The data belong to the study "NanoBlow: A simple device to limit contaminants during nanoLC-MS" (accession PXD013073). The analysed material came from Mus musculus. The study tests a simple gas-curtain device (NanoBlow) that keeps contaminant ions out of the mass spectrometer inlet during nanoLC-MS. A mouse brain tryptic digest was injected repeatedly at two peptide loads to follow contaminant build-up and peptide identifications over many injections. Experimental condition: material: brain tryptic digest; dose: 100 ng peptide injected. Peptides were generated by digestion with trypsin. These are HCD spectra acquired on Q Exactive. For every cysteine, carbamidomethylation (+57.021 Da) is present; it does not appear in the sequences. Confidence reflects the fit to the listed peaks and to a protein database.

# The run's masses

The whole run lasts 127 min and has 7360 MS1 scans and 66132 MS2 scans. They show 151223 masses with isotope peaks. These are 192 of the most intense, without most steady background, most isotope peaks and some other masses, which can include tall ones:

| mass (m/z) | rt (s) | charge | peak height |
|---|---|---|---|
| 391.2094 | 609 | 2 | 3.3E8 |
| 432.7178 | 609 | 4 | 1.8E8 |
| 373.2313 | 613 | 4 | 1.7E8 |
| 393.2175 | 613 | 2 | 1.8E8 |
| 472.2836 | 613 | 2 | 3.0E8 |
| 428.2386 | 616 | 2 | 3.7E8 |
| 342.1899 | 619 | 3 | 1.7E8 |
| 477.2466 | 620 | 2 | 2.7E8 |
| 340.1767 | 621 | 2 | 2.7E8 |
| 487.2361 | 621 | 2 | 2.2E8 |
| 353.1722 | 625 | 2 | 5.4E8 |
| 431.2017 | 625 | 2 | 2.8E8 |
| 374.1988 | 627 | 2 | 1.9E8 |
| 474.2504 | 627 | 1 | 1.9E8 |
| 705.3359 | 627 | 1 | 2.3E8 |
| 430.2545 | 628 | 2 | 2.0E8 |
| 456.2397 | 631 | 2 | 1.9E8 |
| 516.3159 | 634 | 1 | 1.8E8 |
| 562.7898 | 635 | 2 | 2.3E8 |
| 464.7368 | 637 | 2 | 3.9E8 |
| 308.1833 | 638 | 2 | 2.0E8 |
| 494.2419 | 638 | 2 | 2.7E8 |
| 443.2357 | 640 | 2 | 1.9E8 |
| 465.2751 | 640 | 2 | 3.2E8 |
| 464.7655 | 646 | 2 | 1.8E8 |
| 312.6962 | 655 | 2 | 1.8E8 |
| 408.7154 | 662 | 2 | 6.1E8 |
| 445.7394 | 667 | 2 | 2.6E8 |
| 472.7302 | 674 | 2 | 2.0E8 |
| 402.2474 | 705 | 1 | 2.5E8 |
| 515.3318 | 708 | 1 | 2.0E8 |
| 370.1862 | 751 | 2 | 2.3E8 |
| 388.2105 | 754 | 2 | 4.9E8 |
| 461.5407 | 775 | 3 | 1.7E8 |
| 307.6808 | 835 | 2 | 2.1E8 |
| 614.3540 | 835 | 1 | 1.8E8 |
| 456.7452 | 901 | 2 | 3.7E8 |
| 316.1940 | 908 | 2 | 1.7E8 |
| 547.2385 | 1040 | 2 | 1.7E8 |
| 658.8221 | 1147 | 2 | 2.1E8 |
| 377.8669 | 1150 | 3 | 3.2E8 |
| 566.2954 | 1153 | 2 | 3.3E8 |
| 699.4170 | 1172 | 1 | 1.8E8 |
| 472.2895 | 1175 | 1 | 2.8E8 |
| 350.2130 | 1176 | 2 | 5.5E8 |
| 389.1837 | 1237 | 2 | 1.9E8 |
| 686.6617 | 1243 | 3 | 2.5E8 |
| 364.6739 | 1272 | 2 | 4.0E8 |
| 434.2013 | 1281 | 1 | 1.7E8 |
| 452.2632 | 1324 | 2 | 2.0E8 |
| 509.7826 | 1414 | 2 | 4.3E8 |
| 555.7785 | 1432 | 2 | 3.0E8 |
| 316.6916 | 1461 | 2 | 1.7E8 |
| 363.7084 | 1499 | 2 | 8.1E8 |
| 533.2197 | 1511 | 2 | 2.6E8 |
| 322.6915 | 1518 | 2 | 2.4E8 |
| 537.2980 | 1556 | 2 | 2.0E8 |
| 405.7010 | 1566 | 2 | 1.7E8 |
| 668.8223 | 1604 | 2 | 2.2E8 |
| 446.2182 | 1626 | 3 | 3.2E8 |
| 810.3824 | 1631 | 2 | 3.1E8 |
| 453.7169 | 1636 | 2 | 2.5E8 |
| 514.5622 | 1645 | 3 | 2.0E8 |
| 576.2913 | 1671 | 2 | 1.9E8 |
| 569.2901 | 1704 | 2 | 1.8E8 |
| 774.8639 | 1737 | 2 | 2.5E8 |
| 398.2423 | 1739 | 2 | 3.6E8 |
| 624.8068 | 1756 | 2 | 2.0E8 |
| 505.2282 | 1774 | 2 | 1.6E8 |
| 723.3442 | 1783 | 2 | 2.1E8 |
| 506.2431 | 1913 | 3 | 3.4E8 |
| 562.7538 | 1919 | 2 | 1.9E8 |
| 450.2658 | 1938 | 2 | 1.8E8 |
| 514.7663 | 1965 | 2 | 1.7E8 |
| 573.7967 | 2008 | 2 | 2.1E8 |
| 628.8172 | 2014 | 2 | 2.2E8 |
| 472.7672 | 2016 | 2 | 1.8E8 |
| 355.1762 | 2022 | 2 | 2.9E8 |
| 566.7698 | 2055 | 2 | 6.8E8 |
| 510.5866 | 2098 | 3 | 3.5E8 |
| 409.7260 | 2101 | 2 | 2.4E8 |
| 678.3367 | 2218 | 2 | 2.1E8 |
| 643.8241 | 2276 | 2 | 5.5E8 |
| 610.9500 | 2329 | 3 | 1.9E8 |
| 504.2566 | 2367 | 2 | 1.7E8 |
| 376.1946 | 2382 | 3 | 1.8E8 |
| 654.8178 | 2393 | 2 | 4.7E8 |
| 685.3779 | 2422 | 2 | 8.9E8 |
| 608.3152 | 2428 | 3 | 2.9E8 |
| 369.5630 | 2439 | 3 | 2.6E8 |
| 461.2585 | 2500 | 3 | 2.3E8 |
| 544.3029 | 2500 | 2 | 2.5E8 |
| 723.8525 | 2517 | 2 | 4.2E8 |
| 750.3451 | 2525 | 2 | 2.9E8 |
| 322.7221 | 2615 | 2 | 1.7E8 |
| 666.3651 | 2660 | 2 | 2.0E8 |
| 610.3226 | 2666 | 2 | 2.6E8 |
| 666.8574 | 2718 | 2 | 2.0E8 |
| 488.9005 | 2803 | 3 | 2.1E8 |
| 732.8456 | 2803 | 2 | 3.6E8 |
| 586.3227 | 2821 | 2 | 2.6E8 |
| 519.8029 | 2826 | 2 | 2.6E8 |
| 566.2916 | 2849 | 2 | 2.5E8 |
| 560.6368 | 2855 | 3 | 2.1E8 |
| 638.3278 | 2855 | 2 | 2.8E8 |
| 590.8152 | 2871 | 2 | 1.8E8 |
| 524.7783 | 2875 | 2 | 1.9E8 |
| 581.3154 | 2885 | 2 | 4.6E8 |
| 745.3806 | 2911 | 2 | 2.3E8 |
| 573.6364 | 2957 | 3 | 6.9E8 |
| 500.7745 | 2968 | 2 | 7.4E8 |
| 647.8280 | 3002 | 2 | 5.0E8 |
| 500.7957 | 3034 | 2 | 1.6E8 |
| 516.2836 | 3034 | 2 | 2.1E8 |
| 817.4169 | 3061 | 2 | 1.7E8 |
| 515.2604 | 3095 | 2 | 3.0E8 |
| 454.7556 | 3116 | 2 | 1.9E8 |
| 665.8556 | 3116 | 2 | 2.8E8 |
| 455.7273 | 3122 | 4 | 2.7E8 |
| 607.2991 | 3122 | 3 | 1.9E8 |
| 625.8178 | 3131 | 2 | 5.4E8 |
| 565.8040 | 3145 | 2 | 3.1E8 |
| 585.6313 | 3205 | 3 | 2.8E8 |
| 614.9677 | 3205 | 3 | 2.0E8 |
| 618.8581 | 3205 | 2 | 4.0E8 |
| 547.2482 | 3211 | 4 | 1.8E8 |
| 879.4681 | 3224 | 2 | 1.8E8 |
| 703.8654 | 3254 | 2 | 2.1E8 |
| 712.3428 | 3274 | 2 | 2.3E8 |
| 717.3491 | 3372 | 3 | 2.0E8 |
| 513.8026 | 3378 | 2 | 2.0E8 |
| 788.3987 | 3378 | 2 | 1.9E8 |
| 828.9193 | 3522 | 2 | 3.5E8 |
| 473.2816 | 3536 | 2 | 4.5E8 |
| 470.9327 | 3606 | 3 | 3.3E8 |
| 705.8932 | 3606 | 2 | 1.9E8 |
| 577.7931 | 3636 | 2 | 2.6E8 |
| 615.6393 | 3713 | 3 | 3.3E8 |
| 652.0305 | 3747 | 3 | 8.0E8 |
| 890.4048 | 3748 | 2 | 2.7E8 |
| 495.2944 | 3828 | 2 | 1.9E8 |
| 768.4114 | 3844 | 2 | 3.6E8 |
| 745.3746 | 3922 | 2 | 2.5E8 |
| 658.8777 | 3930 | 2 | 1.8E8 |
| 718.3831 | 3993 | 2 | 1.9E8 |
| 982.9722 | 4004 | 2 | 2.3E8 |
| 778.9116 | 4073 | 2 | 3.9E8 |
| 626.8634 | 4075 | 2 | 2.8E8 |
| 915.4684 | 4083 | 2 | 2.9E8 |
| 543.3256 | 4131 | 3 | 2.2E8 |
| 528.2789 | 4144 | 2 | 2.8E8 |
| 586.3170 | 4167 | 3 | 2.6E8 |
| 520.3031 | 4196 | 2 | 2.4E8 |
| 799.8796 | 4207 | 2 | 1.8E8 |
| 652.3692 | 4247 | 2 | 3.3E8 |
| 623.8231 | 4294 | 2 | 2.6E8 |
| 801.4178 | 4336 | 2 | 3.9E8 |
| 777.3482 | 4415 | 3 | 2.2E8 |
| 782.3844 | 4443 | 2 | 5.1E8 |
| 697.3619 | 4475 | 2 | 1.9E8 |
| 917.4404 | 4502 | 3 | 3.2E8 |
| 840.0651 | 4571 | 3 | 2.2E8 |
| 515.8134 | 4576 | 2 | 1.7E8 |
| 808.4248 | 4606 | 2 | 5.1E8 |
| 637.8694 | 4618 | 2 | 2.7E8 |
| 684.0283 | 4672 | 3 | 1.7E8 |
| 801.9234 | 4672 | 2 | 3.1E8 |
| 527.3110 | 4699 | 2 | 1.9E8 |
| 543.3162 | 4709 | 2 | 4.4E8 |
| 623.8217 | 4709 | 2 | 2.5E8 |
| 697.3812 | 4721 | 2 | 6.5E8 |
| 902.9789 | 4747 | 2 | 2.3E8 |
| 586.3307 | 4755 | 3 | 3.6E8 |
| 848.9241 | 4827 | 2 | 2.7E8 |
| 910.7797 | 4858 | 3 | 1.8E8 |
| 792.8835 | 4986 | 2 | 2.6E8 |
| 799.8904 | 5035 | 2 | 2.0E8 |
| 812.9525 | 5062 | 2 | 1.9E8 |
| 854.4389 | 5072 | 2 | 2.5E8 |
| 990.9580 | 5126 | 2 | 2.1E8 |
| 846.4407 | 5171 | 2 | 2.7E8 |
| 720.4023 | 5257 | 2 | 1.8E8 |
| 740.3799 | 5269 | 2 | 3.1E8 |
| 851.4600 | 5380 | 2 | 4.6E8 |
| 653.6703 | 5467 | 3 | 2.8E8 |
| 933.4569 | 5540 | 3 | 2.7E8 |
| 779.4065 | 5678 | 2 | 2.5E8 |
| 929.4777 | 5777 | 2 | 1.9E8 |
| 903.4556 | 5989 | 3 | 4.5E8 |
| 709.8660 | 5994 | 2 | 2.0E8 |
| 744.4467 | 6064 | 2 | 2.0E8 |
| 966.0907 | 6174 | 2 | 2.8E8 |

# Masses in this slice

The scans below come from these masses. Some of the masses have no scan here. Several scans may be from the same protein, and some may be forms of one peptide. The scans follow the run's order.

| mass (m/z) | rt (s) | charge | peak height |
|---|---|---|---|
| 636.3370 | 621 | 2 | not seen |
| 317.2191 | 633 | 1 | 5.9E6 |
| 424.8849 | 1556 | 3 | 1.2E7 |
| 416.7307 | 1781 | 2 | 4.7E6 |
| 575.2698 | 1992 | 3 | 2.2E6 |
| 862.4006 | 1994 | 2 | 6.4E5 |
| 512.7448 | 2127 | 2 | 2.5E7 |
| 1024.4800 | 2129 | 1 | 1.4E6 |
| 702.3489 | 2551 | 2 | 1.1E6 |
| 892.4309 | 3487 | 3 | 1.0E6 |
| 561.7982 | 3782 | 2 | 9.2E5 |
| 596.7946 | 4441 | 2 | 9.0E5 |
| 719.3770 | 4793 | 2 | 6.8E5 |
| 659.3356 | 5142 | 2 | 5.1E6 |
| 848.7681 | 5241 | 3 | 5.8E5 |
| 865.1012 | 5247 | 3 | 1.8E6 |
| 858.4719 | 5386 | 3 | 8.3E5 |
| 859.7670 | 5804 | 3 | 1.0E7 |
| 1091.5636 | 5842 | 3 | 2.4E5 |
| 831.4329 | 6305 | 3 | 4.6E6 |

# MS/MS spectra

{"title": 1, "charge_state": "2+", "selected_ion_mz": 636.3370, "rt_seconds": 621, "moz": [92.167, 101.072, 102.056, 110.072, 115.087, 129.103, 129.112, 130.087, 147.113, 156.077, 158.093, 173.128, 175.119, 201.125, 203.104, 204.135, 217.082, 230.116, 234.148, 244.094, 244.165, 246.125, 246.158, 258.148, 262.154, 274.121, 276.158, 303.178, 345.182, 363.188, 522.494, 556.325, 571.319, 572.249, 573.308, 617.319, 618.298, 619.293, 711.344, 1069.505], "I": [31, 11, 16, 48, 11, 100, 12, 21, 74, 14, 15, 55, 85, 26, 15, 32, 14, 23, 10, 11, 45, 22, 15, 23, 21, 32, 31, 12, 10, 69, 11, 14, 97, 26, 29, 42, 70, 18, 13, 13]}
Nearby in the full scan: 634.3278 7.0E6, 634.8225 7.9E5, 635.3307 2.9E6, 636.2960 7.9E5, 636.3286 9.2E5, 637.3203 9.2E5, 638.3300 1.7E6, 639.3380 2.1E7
Proposed peptide: unassigned

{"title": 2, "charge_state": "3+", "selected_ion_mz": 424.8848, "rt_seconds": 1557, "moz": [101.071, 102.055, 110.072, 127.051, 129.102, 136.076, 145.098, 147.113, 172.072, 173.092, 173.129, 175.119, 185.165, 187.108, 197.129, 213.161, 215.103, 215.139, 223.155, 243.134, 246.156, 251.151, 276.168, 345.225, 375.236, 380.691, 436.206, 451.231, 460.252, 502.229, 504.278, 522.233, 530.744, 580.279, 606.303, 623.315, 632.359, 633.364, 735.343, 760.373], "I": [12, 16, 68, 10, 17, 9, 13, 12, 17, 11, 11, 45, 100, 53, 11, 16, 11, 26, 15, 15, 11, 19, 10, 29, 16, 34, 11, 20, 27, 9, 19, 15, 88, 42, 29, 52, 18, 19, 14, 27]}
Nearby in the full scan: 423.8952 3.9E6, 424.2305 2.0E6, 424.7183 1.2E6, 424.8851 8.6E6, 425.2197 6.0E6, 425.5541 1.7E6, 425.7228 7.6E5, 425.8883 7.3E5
Proposed peptide: IVGNEHYDVAR
Estimated confidence: 99%
Source protein: ATP synthase F(1) complex catalytic subunit beta, mitochondrial (Atp5f1b, P56480)
Fragment annotation: {"y1": 175.119, "y2": 246.156, "y3": 345.225, "y4": 460.252, "y5": 623.315, "y6": 760.373, "y6²⁺": 380.691, "y8²⁺": 502.229, "y9²⁺": 530.744, "y10²⁺": 580.279, "b2": 213.161, "y7-H2O²⁺": 436.206, "y9-NH3²⁺": 522.233, "a2": 185.165, "internal-GN": 172.072, "internal-DV-CO": 187.108, "internal-DV": 215.103, "E immonium": 102.055, "H immonium": 110.072, "Y immonium": 136.076}

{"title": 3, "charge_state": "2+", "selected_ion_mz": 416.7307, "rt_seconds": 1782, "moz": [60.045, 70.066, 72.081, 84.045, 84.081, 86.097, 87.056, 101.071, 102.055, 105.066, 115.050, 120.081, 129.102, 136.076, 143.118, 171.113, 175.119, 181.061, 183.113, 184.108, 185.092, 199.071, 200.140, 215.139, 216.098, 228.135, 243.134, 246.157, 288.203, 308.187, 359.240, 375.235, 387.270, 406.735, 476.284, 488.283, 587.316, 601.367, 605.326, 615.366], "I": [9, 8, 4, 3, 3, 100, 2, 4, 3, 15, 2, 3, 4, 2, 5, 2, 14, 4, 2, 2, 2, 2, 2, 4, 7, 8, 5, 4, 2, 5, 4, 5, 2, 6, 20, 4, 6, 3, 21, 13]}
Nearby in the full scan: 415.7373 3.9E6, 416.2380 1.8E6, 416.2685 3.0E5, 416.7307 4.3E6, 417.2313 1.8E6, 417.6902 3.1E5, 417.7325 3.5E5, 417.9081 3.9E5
Proposed peptide: GGLETSLR
Estimated confidence: 99%
Source protein: Intercellular adhesion molecule 5 (Icam5, Q60625) (or a close relative)
Fragment annotation: {"y1": 175.119, "y2": 288.203, "y3": 375.235, "y4": 476.284, "y5": 605.326, "b2": 115.050, "b3": 228.135, "y5-H2O": 587.316, "a2": 87.056, "a3": 200.140, "internal-GL-CO": 143.118, "internal-GL": 171.113, "internal-LE-CO": 215.139, "internal-LE": 243.134, "S immonium": 60.045, "E-H2O immonium": 84.045, "L/I immonium": 86.097, "E immonium": 102.055}

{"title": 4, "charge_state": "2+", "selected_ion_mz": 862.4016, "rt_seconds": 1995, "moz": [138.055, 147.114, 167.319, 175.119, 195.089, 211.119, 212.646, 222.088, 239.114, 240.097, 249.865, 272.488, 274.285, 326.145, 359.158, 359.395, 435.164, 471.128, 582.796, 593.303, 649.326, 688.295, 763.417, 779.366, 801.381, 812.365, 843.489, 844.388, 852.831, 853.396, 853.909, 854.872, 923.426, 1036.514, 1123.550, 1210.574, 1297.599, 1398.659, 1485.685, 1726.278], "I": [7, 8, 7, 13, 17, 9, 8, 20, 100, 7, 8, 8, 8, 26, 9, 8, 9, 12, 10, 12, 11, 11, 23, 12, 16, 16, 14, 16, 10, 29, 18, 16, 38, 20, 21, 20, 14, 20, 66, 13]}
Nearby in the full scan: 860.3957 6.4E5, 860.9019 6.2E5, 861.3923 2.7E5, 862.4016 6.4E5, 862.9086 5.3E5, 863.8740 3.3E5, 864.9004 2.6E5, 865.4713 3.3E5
Proposed peptide: THSTSSSIGSGESPFSR
Estimated confidence: 99%
Source protein: Protein NDRG3 (Ndrg3, Q9QYF9)
Fragment annotation: {"y1": 175.119, "y5": 593.303, "y7": 779.366, "y9": 923.426, "y10": 1036.514, "y11": 1123.550, "y12": 1210.574, "y13": 1297.599, "y14": 1398.659, "y15": 1485.685, "b2": 239.114, "b3": 326.145, "b7": 688.295, "b8": 801.381, "a2": 211.119, "p-H2O²⁺": 853.396}

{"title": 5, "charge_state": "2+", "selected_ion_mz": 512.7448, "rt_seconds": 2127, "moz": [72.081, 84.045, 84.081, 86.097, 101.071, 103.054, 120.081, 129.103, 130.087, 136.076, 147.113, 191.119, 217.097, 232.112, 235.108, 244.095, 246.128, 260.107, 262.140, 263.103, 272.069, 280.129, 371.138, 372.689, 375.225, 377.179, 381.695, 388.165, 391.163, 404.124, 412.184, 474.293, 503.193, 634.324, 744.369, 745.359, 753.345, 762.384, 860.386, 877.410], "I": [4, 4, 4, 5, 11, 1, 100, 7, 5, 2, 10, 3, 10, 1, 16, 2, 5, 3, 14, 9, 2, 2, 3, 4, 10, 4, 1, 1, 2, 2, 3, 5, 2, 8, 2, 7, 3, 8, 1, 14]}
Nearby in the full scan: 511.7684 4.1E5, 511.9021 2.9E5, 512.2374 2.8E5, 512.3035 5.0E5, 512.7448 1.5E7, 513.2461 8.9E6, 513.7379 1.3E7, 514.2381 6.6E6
Proposed peptide: FDQCVLDK
Estimated confidence: 99%
Source protein: NADH dehydrogenase [ubiquinone] 1 alpha subcomplex subunit 8 (Ndufa8, Q9DCJ5)
Fragment annotation: {"y1": 147.113, "y2": 262.140, "y3": 375.225, "y4": 474.293, "y5": 634.324, "y6": 762.384, "y6²⁺": 381.695, "y7": 877.410, "b2": 263.103, "b3": 391.163, "y1-H2O": 129.103, "y1-NH3": 130.087, "y6-H2O": 744.369, "y6-NH3": 745.359, "y6-H2O²⁺": 372.689, "y7-NH3": 860.386, "a2": 235.108, "internal-CV-CO": 232.112, "internal-DQ": 244.095, "internal-CV": 260.107, "internal-QCV": 388.165, "internal-DQC": 404.124, "internal-DQCV": 503.193, "V immonium": 72.081, "Q-NH3 immonium": 84.045, "K-NH3 immonium": 84.081, "L/I immonium": 86.097, "Q immonium": 101.071, "F immonium": 120.081}

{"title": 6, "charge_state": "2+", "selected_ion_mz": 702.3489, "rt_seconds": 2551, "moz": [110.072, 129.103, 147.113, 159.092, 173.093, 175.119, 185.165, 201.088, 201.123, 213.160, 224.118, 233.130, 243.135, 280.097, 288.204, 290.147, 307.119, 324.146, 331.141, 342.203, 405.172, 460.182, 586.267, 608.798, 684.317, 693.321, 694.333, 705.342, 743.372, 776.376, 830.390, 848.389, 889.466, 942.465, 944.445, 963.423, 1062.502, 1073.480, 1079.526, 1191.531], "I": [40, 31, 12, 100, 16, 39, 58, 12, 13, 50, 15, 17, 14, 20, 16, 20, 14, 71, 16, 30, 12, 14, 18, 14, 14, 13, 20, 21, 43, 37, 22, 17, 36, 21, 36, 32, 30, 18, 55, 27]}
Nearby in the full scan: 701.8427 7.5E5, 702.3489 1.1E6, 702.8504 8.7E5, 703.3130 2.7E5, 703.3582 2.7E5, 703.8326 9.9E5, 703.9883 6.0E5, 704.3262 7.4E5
Proposed peptide: VLEVDSERPVTC
Estimated confidence: 80%
Source protein: Intercellular adhesion molecule 5 (Icam5, Q60625), if the peptide is right
Fragment annotation: {"y2": 280.097, "y7": 848.389, "y8": 963.423, "y10": 1191.531, "b2": 213.160, "b3": 342.203, "y7-H2O": 830.390, "a2": 185.165}

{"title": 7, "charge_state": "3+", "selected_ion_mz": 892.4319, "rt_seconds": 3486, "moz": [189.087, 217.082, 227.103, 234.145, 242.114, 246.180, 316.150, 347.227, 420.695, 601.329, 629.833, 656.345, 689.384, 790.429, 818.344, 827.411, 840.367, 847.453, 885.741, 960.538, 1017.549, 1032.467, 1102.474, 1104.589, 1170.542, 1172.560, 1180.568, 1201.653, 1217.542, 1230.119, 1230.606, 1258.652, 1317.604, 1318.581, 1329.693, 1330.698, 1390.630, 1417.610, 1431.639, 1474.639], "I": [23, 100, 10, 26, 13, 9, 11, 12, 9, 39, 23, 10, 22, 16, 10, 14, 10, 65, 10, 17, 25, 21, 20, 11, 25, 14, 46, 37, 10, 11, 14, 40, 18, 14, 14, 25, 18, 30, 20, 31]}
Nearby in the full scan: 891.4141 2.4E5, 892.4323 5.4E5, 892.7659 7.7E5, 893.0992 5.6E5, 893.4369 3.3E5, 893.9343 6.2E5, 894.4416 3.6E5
Proposed peptide: SEVPERPNNCYAGPSGLGTGGLDISK
Estimated confidence: 99%
Source protein: Proline-rich transmembrane protein 3 (Prrt3, Q6PE13)
Fragment annotation: {"y2": 234.145, "y3": 347.227, "y7": 689.384, "y8": 790.429, "y9": 847.453, "y10": 960.538, "y11": 1017.549, "y12": 1104.589, "y13": 1201.653, "y13²⁺": 601.329, "y14": 1258.652, "y14²⁺": 629.833, "y15": 1329.693, "y23²⁺": 1180.568, "y24²⁺": 1230.119, "b2": 217.082, "b3": 316.150, "b12": 1417.610, "b13": 1474.639, "y15-H2O²⁺": 656.345, "a2": 189.087, "internal-PE": 227.103, "internal-GPS": 242.114}

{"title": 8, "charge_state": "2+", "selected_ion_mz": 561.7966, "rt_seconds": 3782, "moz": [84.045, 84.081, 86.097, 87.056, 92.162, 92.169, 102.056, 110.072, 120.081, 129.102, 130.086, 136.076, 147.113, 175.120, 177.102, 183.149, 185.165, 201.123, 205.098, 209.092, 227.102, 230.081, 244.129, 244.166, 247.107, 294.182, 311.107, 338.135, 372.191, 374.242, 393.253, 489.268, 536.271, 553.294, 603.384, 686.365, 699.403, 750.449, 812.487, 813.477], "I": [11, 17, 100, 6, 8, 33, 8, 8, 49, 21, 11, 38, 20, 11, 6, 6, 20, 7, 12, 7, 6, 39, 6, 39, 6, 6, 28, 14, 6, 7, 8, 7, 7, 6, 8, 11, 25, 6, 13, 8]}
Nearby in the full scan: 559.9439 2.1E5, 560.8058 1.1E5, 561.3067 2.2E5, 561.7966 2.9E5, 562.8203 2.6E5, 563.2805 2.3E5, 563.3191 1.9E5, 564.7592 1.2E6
Proposed peptide: YM(+15.99)LPLDNLK
Estimated confidence: 99%
Source protein: Dynamin-3 (Dnm3, Q8BZ98) (or a close relative)
Fragment annotation: {"y1": 147.113, "y3": 374.242, "y4": 489.268, "y6": 699.403, "y7": 812.487, "b2": 311.107, "y1-H2O": 129.102, "y1-NH3": 130.086, "b2-CH4SO": 247.107, "K-NH3 immonium": 84.081, "L/I immonium": 86.097, "N immonium": 87.056, "Y immonium": 136.076}

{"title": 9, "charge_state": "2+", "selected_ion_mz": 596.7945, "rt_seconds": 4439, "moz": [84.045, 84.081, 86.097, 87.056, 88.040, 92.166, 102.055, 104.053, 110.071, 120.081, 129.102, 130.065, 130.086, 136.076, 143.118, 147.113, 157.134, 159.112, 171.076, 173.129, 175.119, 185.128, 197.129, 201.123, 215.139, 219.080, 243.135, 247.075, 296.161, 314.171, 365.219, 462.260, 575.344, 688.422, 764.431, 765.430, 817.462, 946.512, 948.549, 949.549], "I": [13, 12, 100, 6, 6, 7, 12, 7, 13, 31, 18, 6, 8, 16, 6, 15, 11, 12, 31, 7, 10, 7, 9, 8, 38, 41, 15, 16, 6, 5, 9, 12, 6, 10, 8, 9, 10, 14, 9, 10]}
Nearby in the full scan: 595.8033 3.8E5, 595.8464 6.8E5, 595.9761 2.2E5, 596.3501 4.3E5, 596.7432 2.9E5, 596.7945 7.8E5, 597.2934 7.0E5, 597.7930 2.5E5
Proposed peptide: DMEELLSLDK
Estimated confidence: 99%
Source protein: 1,5-anhydro-D-fructose reductase (Akr1e2, Q9DCT1)
Fragment annotation: {"y1": 147.113, "y4": 462.260, "y5": 575.344, "y6": 688.422, "y7": 817.462, "y8": 946.512, "b2": 247.075, "y1-H2O": 129.102, "y1-NH3": 130.086, "a1": 88.040, "a2": 219.080, "internal-LS-CO": 173.129, "internal-LS": 201.123, "E-H2O immonium": 84.045, "K-NH3 immonium": 84.081, "L/I immonium": 86.097, "E immonium": 102.055, "M immonium": 104.053}
Probably co-isolated: ELALNTALFAK, 2+, precursor 595.85. Ions: b2 243.135, b3 314.171, y3 365.219, y7 764.431, y9 948.549

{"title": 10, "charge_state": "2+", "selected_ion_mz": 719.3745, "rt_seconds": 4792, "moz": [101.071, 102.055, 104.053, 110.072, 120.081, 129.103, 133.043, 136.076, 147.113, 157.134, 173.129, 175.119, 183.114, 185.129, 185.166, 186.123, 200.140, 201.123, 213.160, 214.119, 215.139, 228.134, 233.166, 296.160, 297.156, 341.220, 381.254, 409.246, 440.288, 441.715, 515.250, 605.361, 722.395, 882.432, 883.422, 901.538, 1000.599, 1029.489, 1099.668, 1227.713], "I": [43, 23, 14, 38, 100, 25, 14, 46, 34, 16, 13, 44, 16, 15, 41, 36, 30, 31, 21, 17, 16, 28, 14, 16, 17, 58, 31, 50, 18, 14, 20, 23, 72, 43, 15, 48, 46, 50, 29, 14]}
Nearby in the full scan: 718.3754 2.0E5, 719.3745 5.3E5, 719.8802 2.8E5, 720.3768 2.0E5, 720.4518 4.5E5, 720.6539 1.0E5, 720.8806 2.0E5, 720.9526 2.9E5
Proposed peptide: (-17.03)-QLAIFCPHEALR
Estimated confidence: 90%
Source protein: Exopolyphosphatase PRUNE1 (Prune1, Q8BIW1)
Fragment annotation: {"y1": 175.119, "y6": 722.395, "y7": 882.432, "y7²⁺": 441.715, "y8": 1029.489, "y8²⁺": 515.250, "b3": 296.160, "b4": 409.246, "Q immonium": 101.071, "E immonium": 102.055, "H immonium": 110.072, "F immonium": 120.081, "C(cam) immonium": 133.043}

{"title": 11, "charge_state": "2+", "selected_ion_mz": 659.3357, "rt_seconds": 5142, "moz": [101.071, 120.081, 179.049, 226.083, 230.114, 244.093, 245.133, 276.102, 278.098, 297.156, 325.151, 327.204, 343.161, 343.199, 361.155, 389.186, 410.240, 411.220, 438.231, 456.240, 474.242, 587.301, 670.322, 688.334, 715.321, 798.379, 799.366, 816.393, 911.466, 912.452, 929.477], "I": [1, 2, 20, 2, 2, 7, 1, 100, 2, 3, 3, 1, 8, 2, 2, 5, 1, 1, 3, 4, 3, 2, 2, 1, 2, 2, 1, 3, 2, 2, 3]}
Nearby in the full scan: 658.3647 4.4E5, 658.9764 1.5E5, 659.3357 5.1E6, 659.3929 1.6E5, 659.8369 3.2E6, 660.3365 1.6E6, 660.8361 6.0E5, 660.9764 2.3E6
Proposed peptide: M(+15.99)QINDAKQPEK
Estimated confidence: 60%
Source protein: U3 small nucleolar ribonucleoprotein protein MPP10 (Mphosph10, Q810V0), if the peptide is right
Fragment annotation: {"y8": 929.477, "b2": 276.102, "b3": 389.186, "y8-H2O": 911.466, "y8-NH3": 912.452, "y8-H2O²⁺": 456.240, "b7-H2O": 799.366, "internal-IND": 343.161, "Q immonium": 101.071}

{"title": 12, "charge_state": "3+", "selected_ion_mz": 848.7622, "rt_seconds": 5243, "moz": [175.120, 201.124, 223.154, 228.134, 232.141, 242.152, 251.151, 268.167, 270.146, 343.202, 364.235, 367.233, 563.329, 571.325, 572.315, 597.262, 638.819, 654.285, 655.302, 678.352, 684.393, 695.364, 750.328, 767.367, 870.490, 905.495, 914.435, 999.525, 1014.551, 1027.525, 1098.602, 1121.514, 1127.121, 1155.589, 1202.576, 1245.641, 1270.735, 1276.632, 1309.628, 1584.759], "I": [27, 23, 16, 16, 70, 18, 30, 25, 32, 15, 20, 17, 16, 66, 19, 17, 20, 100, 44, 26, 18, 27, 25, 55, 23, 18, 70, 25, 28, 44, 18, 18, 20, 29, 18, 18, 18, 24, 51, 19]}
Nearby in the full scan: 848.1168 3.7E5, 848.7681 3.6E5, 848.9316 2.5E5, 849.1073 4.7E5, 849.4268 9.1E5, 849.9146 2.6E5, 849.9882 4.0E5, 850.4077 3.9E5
Proposed peptide: LHIAQDINQENLQLFLGSYN(+0.98)GR
Estimated confidence: 98%
Source protein: Protein NDRG3 (Ndrg3, Q9QYF9)
Fragment annotation: {"y1": 175.120, "y2": 232.141, "y5": 597.262, "y6": 654.285, "y7": 767.367, "y8": 914.435, "y9": 1027.525, "y10": 1155.589, "b2": 251.151, "b3": 364.235, "b5": 563.329, "b6": 678.352, "b8": 905.495, "b11": 1276.632, "b11²⁺": 638.819, "b12²⁺": 695.364, "y7-NH3": 750.328, "a2": 223.154, "internal-IN": 228.134, "internal-LQ": 242.152}

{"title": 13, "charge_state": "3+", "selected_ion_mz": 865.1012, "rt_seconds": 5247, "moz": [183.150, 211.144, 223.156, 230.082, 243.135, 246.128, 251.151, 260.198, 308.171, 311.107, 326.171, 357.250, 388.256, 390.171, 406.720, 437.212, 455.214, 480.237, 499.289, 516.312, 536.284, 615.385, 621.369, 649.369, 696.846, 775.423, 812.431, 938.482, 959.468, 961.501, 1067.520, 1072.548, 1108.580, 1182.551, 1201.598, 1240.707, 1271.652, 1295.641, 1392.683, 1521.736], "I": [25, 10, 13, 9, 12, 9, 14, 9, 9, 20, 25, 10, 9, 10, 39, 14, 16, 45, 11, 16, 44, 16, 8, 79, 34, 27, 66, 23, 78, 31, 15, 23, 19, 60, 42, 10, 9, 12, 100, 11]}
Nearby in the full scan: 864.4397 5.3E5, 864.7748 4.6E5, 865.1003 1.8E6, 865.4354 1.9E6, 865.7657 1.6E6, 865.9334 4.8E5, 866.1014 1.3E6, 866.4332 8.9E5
Proposed peptide: HGLEVIYM(+15.99)IEPIDEYCVQQLK
Estimated confidence: 99%
Source protein: Heat shock protein HSP 90-alpha (Hsp90aa1, P07901)
Fragment annotation: {"y2": 260.198, "y3": 388.256, "y4": 516.312, "y5": 615.385, "y6": 775.423, "y7": 938.482, "y8": 1067.520, "y9": 1182.551, "y10": 1295.641, "y11": 1392.683, "y11²⁺": 696.846, "y12": 1521.736, "b3": 308.171, "b4": 437.212, "b5": 536.284, "b6": 649.369, "b7": 812.431, "b7²⁺": 406.720, "b8": 959.468, "b8²⁺": 480.237, "b9": 1072.548, "b10": 1201.598, "y4-NH3": 499.289, "a6": 621.369, "internal-PI-CO": 183.150, "internal-PI": 211.144, "internal-LE": 243.135, "internal-YM(+15.99)": 311.107, "internal-PID": 326.171, "internal-M(+15.99)IE": 390.171, "internal-EPID": 455.214}

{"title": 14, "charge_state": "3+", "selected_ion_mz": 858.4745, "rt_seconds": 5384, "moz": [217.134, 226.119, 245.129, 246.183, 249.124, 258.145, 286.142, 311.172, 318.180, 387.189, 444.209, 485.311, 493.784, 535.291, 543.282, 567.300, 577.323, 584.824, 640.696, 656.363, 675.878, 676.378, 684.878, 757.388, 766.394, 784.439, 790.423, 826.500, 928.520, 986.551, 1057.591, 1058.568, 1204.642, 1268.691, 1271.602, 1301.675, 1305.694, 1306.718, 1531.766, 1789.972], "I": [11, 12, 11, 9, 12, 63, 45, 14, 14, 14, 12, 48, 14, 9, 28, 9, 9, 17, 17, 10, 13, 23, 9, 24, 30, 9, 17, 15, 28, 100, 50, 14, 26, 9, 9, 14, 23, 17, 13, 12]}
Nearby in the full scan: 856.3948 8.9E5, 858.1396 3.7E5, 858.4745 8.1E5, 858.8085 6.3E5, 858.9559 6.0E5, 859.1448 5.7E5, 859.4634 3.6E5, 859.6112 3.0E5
Proposed peptide: VETGILRPGM(+15.99)VVTFAPVNVTTEVK
Estimated confidence: 35%
Fragment annotation: {"y2": 246.183, "y5": 577.323, "y6": 676.378, "y7": 790.423, "y9": 986.551, "y9²⁺": 493.784, "y10": 1057.591, "y11": 1204.642, "y12": 1305.694, "b4": 387.189, "b12": 1268.691, "internal-PVN": 311.172}

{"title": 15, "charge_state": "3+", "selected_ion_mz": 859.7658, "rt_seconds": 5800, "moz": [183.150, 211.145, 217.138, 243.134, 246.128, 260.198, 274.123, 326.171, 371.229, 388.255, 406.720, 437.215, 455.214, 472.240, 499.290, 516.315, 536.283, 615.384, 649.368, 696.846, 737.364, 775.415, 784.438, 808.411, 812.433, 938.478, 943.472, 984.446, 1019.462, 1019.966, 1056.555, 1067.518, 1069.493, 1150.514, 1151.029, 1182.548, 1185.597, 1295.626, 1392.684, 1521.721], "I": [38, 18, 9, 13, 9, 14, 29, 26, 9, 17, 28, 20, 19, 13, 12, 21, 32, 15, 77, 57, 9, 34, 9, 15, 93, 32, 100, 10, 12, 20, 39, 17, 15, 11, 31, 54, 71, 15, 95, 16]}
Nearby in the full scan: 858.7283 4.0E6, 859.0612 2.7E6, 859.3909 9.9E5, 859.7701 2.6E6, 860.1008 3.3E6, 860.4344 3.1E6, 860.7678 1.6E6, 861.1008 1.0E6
Relative to scan 13, this peptide measures about 16.01 Da lighter. Shared peaks include that scan's y6, y7, y8, y9, y10, y11, y11²⁺ and y12. Moved by the same mass, divided by the ion's charge: that scan's b8 to 943.472, b8²⁺ to 472.240, b9 to 1056.555, b10 to 1185.597.
Proposed peptide: HGLEVIYMIEPIDEYCVQQLK
Estimated confidence: 99%
Source protein: Heat shock protein HSP 90-alpha (Hsp90aa1, P07901)
Fragment annotation: {"y2": 260.198, "y3": 388.255, "y4": 516.315, "y5": 615.384, "y6": 775.415, "y7": 938.478, "y8": 1067.518, "y9": 1182.548, "y10": 1295.626, "y11": 1392.684, "y11²⁺": 696.846, "y12": 1521.721, "b4": 437.215, "b5": 536.283, "b6": 649.368, "b7": 812.433, "b7²⁺": 406.720, "b8": 943.472, "b8²⁺": 472.240, "b9": 1056.555, "b10": 1185.597, "y3-NH3": 371.229, "y4-NH3": 499.290, "b19-NH3²⁺": 1151.029, "a7": 784.438, "internal-PI-CO": 183.150, "internal-PI": 211.145, "internal-LE": 243.134, "internal-PID": 326.171, "internal-EPID": 455.214}

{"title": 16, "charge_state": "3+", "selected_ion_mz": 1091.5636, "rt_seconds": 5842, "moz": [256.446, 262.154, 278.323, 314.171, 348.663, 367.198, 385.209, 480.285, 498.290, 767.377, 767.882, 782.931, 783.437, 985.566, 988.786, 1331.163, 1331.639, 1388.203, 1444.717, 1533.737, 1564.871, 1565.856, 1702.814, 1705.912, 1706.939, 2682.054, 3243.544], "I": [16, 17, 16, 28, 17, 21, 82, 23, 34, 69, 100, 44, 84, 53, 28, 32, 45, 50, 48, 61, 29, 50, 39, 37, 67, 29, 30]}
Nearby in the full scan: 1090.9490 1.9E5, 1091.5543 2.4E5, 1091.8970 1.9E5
Proposed peptide: EALAIIGDIN(+0.98)TATVSTPAPPPVDDSWLQHSR
Estimated confidence: 25%
Source protein: Dynamin-3 (Dnm3, Q8BZ98), if the peptide is right
Fragment annotation: {"y2": 262.154, "y13": 1533.737, "y13²⁺": 767.377, "y25²⁺": 1331.639, "y26²⁺": 1388.203, "y27²⁺": 1444.717, "b3": 314.171, "b4": 385.209, "b5": 498.290, "b8": 783.437, "b4-H2O": 367.198, "b5-H2O": 480.285, "y13²⁺+i": 767.882}

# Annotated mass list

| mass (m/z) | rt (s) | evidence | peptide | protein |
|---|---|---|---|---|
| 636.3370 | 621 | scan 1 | no label | - |
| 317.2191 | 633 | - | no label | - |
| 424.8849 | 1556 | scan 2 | IVGNEHYDVAR | Atp5f1b |
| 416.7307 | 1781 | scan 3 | GGLETSLR | Icam5 (or a close relative) |
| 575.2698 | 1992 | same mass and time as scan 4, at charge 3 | THSTSSSIGSGESPFSR | Ndrg3 |
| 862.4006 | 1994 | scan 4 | THSTSSSIGSGESPFSR | Ndrg3 |
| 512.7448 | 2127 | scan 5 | FDQCVLDK | Ndufa8 |
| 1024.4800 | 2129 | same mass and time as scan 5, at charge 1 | FDQCVLDK | Ndufa8 |
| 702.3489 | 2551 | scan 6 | VLEVDSERPVTC (uncertain) | Icam5, if the peptide is right |
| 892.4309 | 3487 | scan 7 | SEVPERPNNCYAGPSGLGTGGLDISK | Prrt3 |
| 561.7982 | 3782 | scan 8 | YM(+15.99)LPLDNLK | Dnm3 (or a close relative) |
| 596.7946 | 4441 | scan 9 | DMEELLSLDK | Akr1e2 |
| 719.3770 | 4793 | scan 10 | (-17.03)-QLAIFCPHEALR | Prune1 |
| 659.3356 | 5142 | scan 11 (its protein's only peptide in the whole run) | M(+15.99)QINDAKQPEK (uncertain) | Mphosph10, if the peptide is right (rests on one peptide) |
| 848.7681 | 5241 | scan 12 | LHIAQDINQENLQLFLGSYN(+0.98)GR | Ndrg3 |
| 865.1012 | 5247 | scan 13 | HGLEVIYM(+15.99)IEPIDEYCVQQLK | Hsp90aa1 |
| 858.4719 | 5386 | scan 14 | VETGILRPGM(+15.99)VVTFAPVNVTTEVK (only a guess) | - |
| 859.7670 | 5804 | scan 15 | HGLEVIYMIEPIDEYCVQQLK | Hsp90aa1 |
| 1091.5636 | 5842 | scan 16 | EALAIIGDIN(+0.98)TATVSTPAPPPVDDSWLQHSR (only a guess) | Dnm3, if the peptide is right |
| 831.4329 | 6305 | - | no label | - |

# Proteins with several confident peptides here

- Scans 4 and 12: 2 peptides of Protein NDRG3 (Ndrg3, Q9QYF9). These scans cover residues 211-232 and 329-345 of its 375 residues.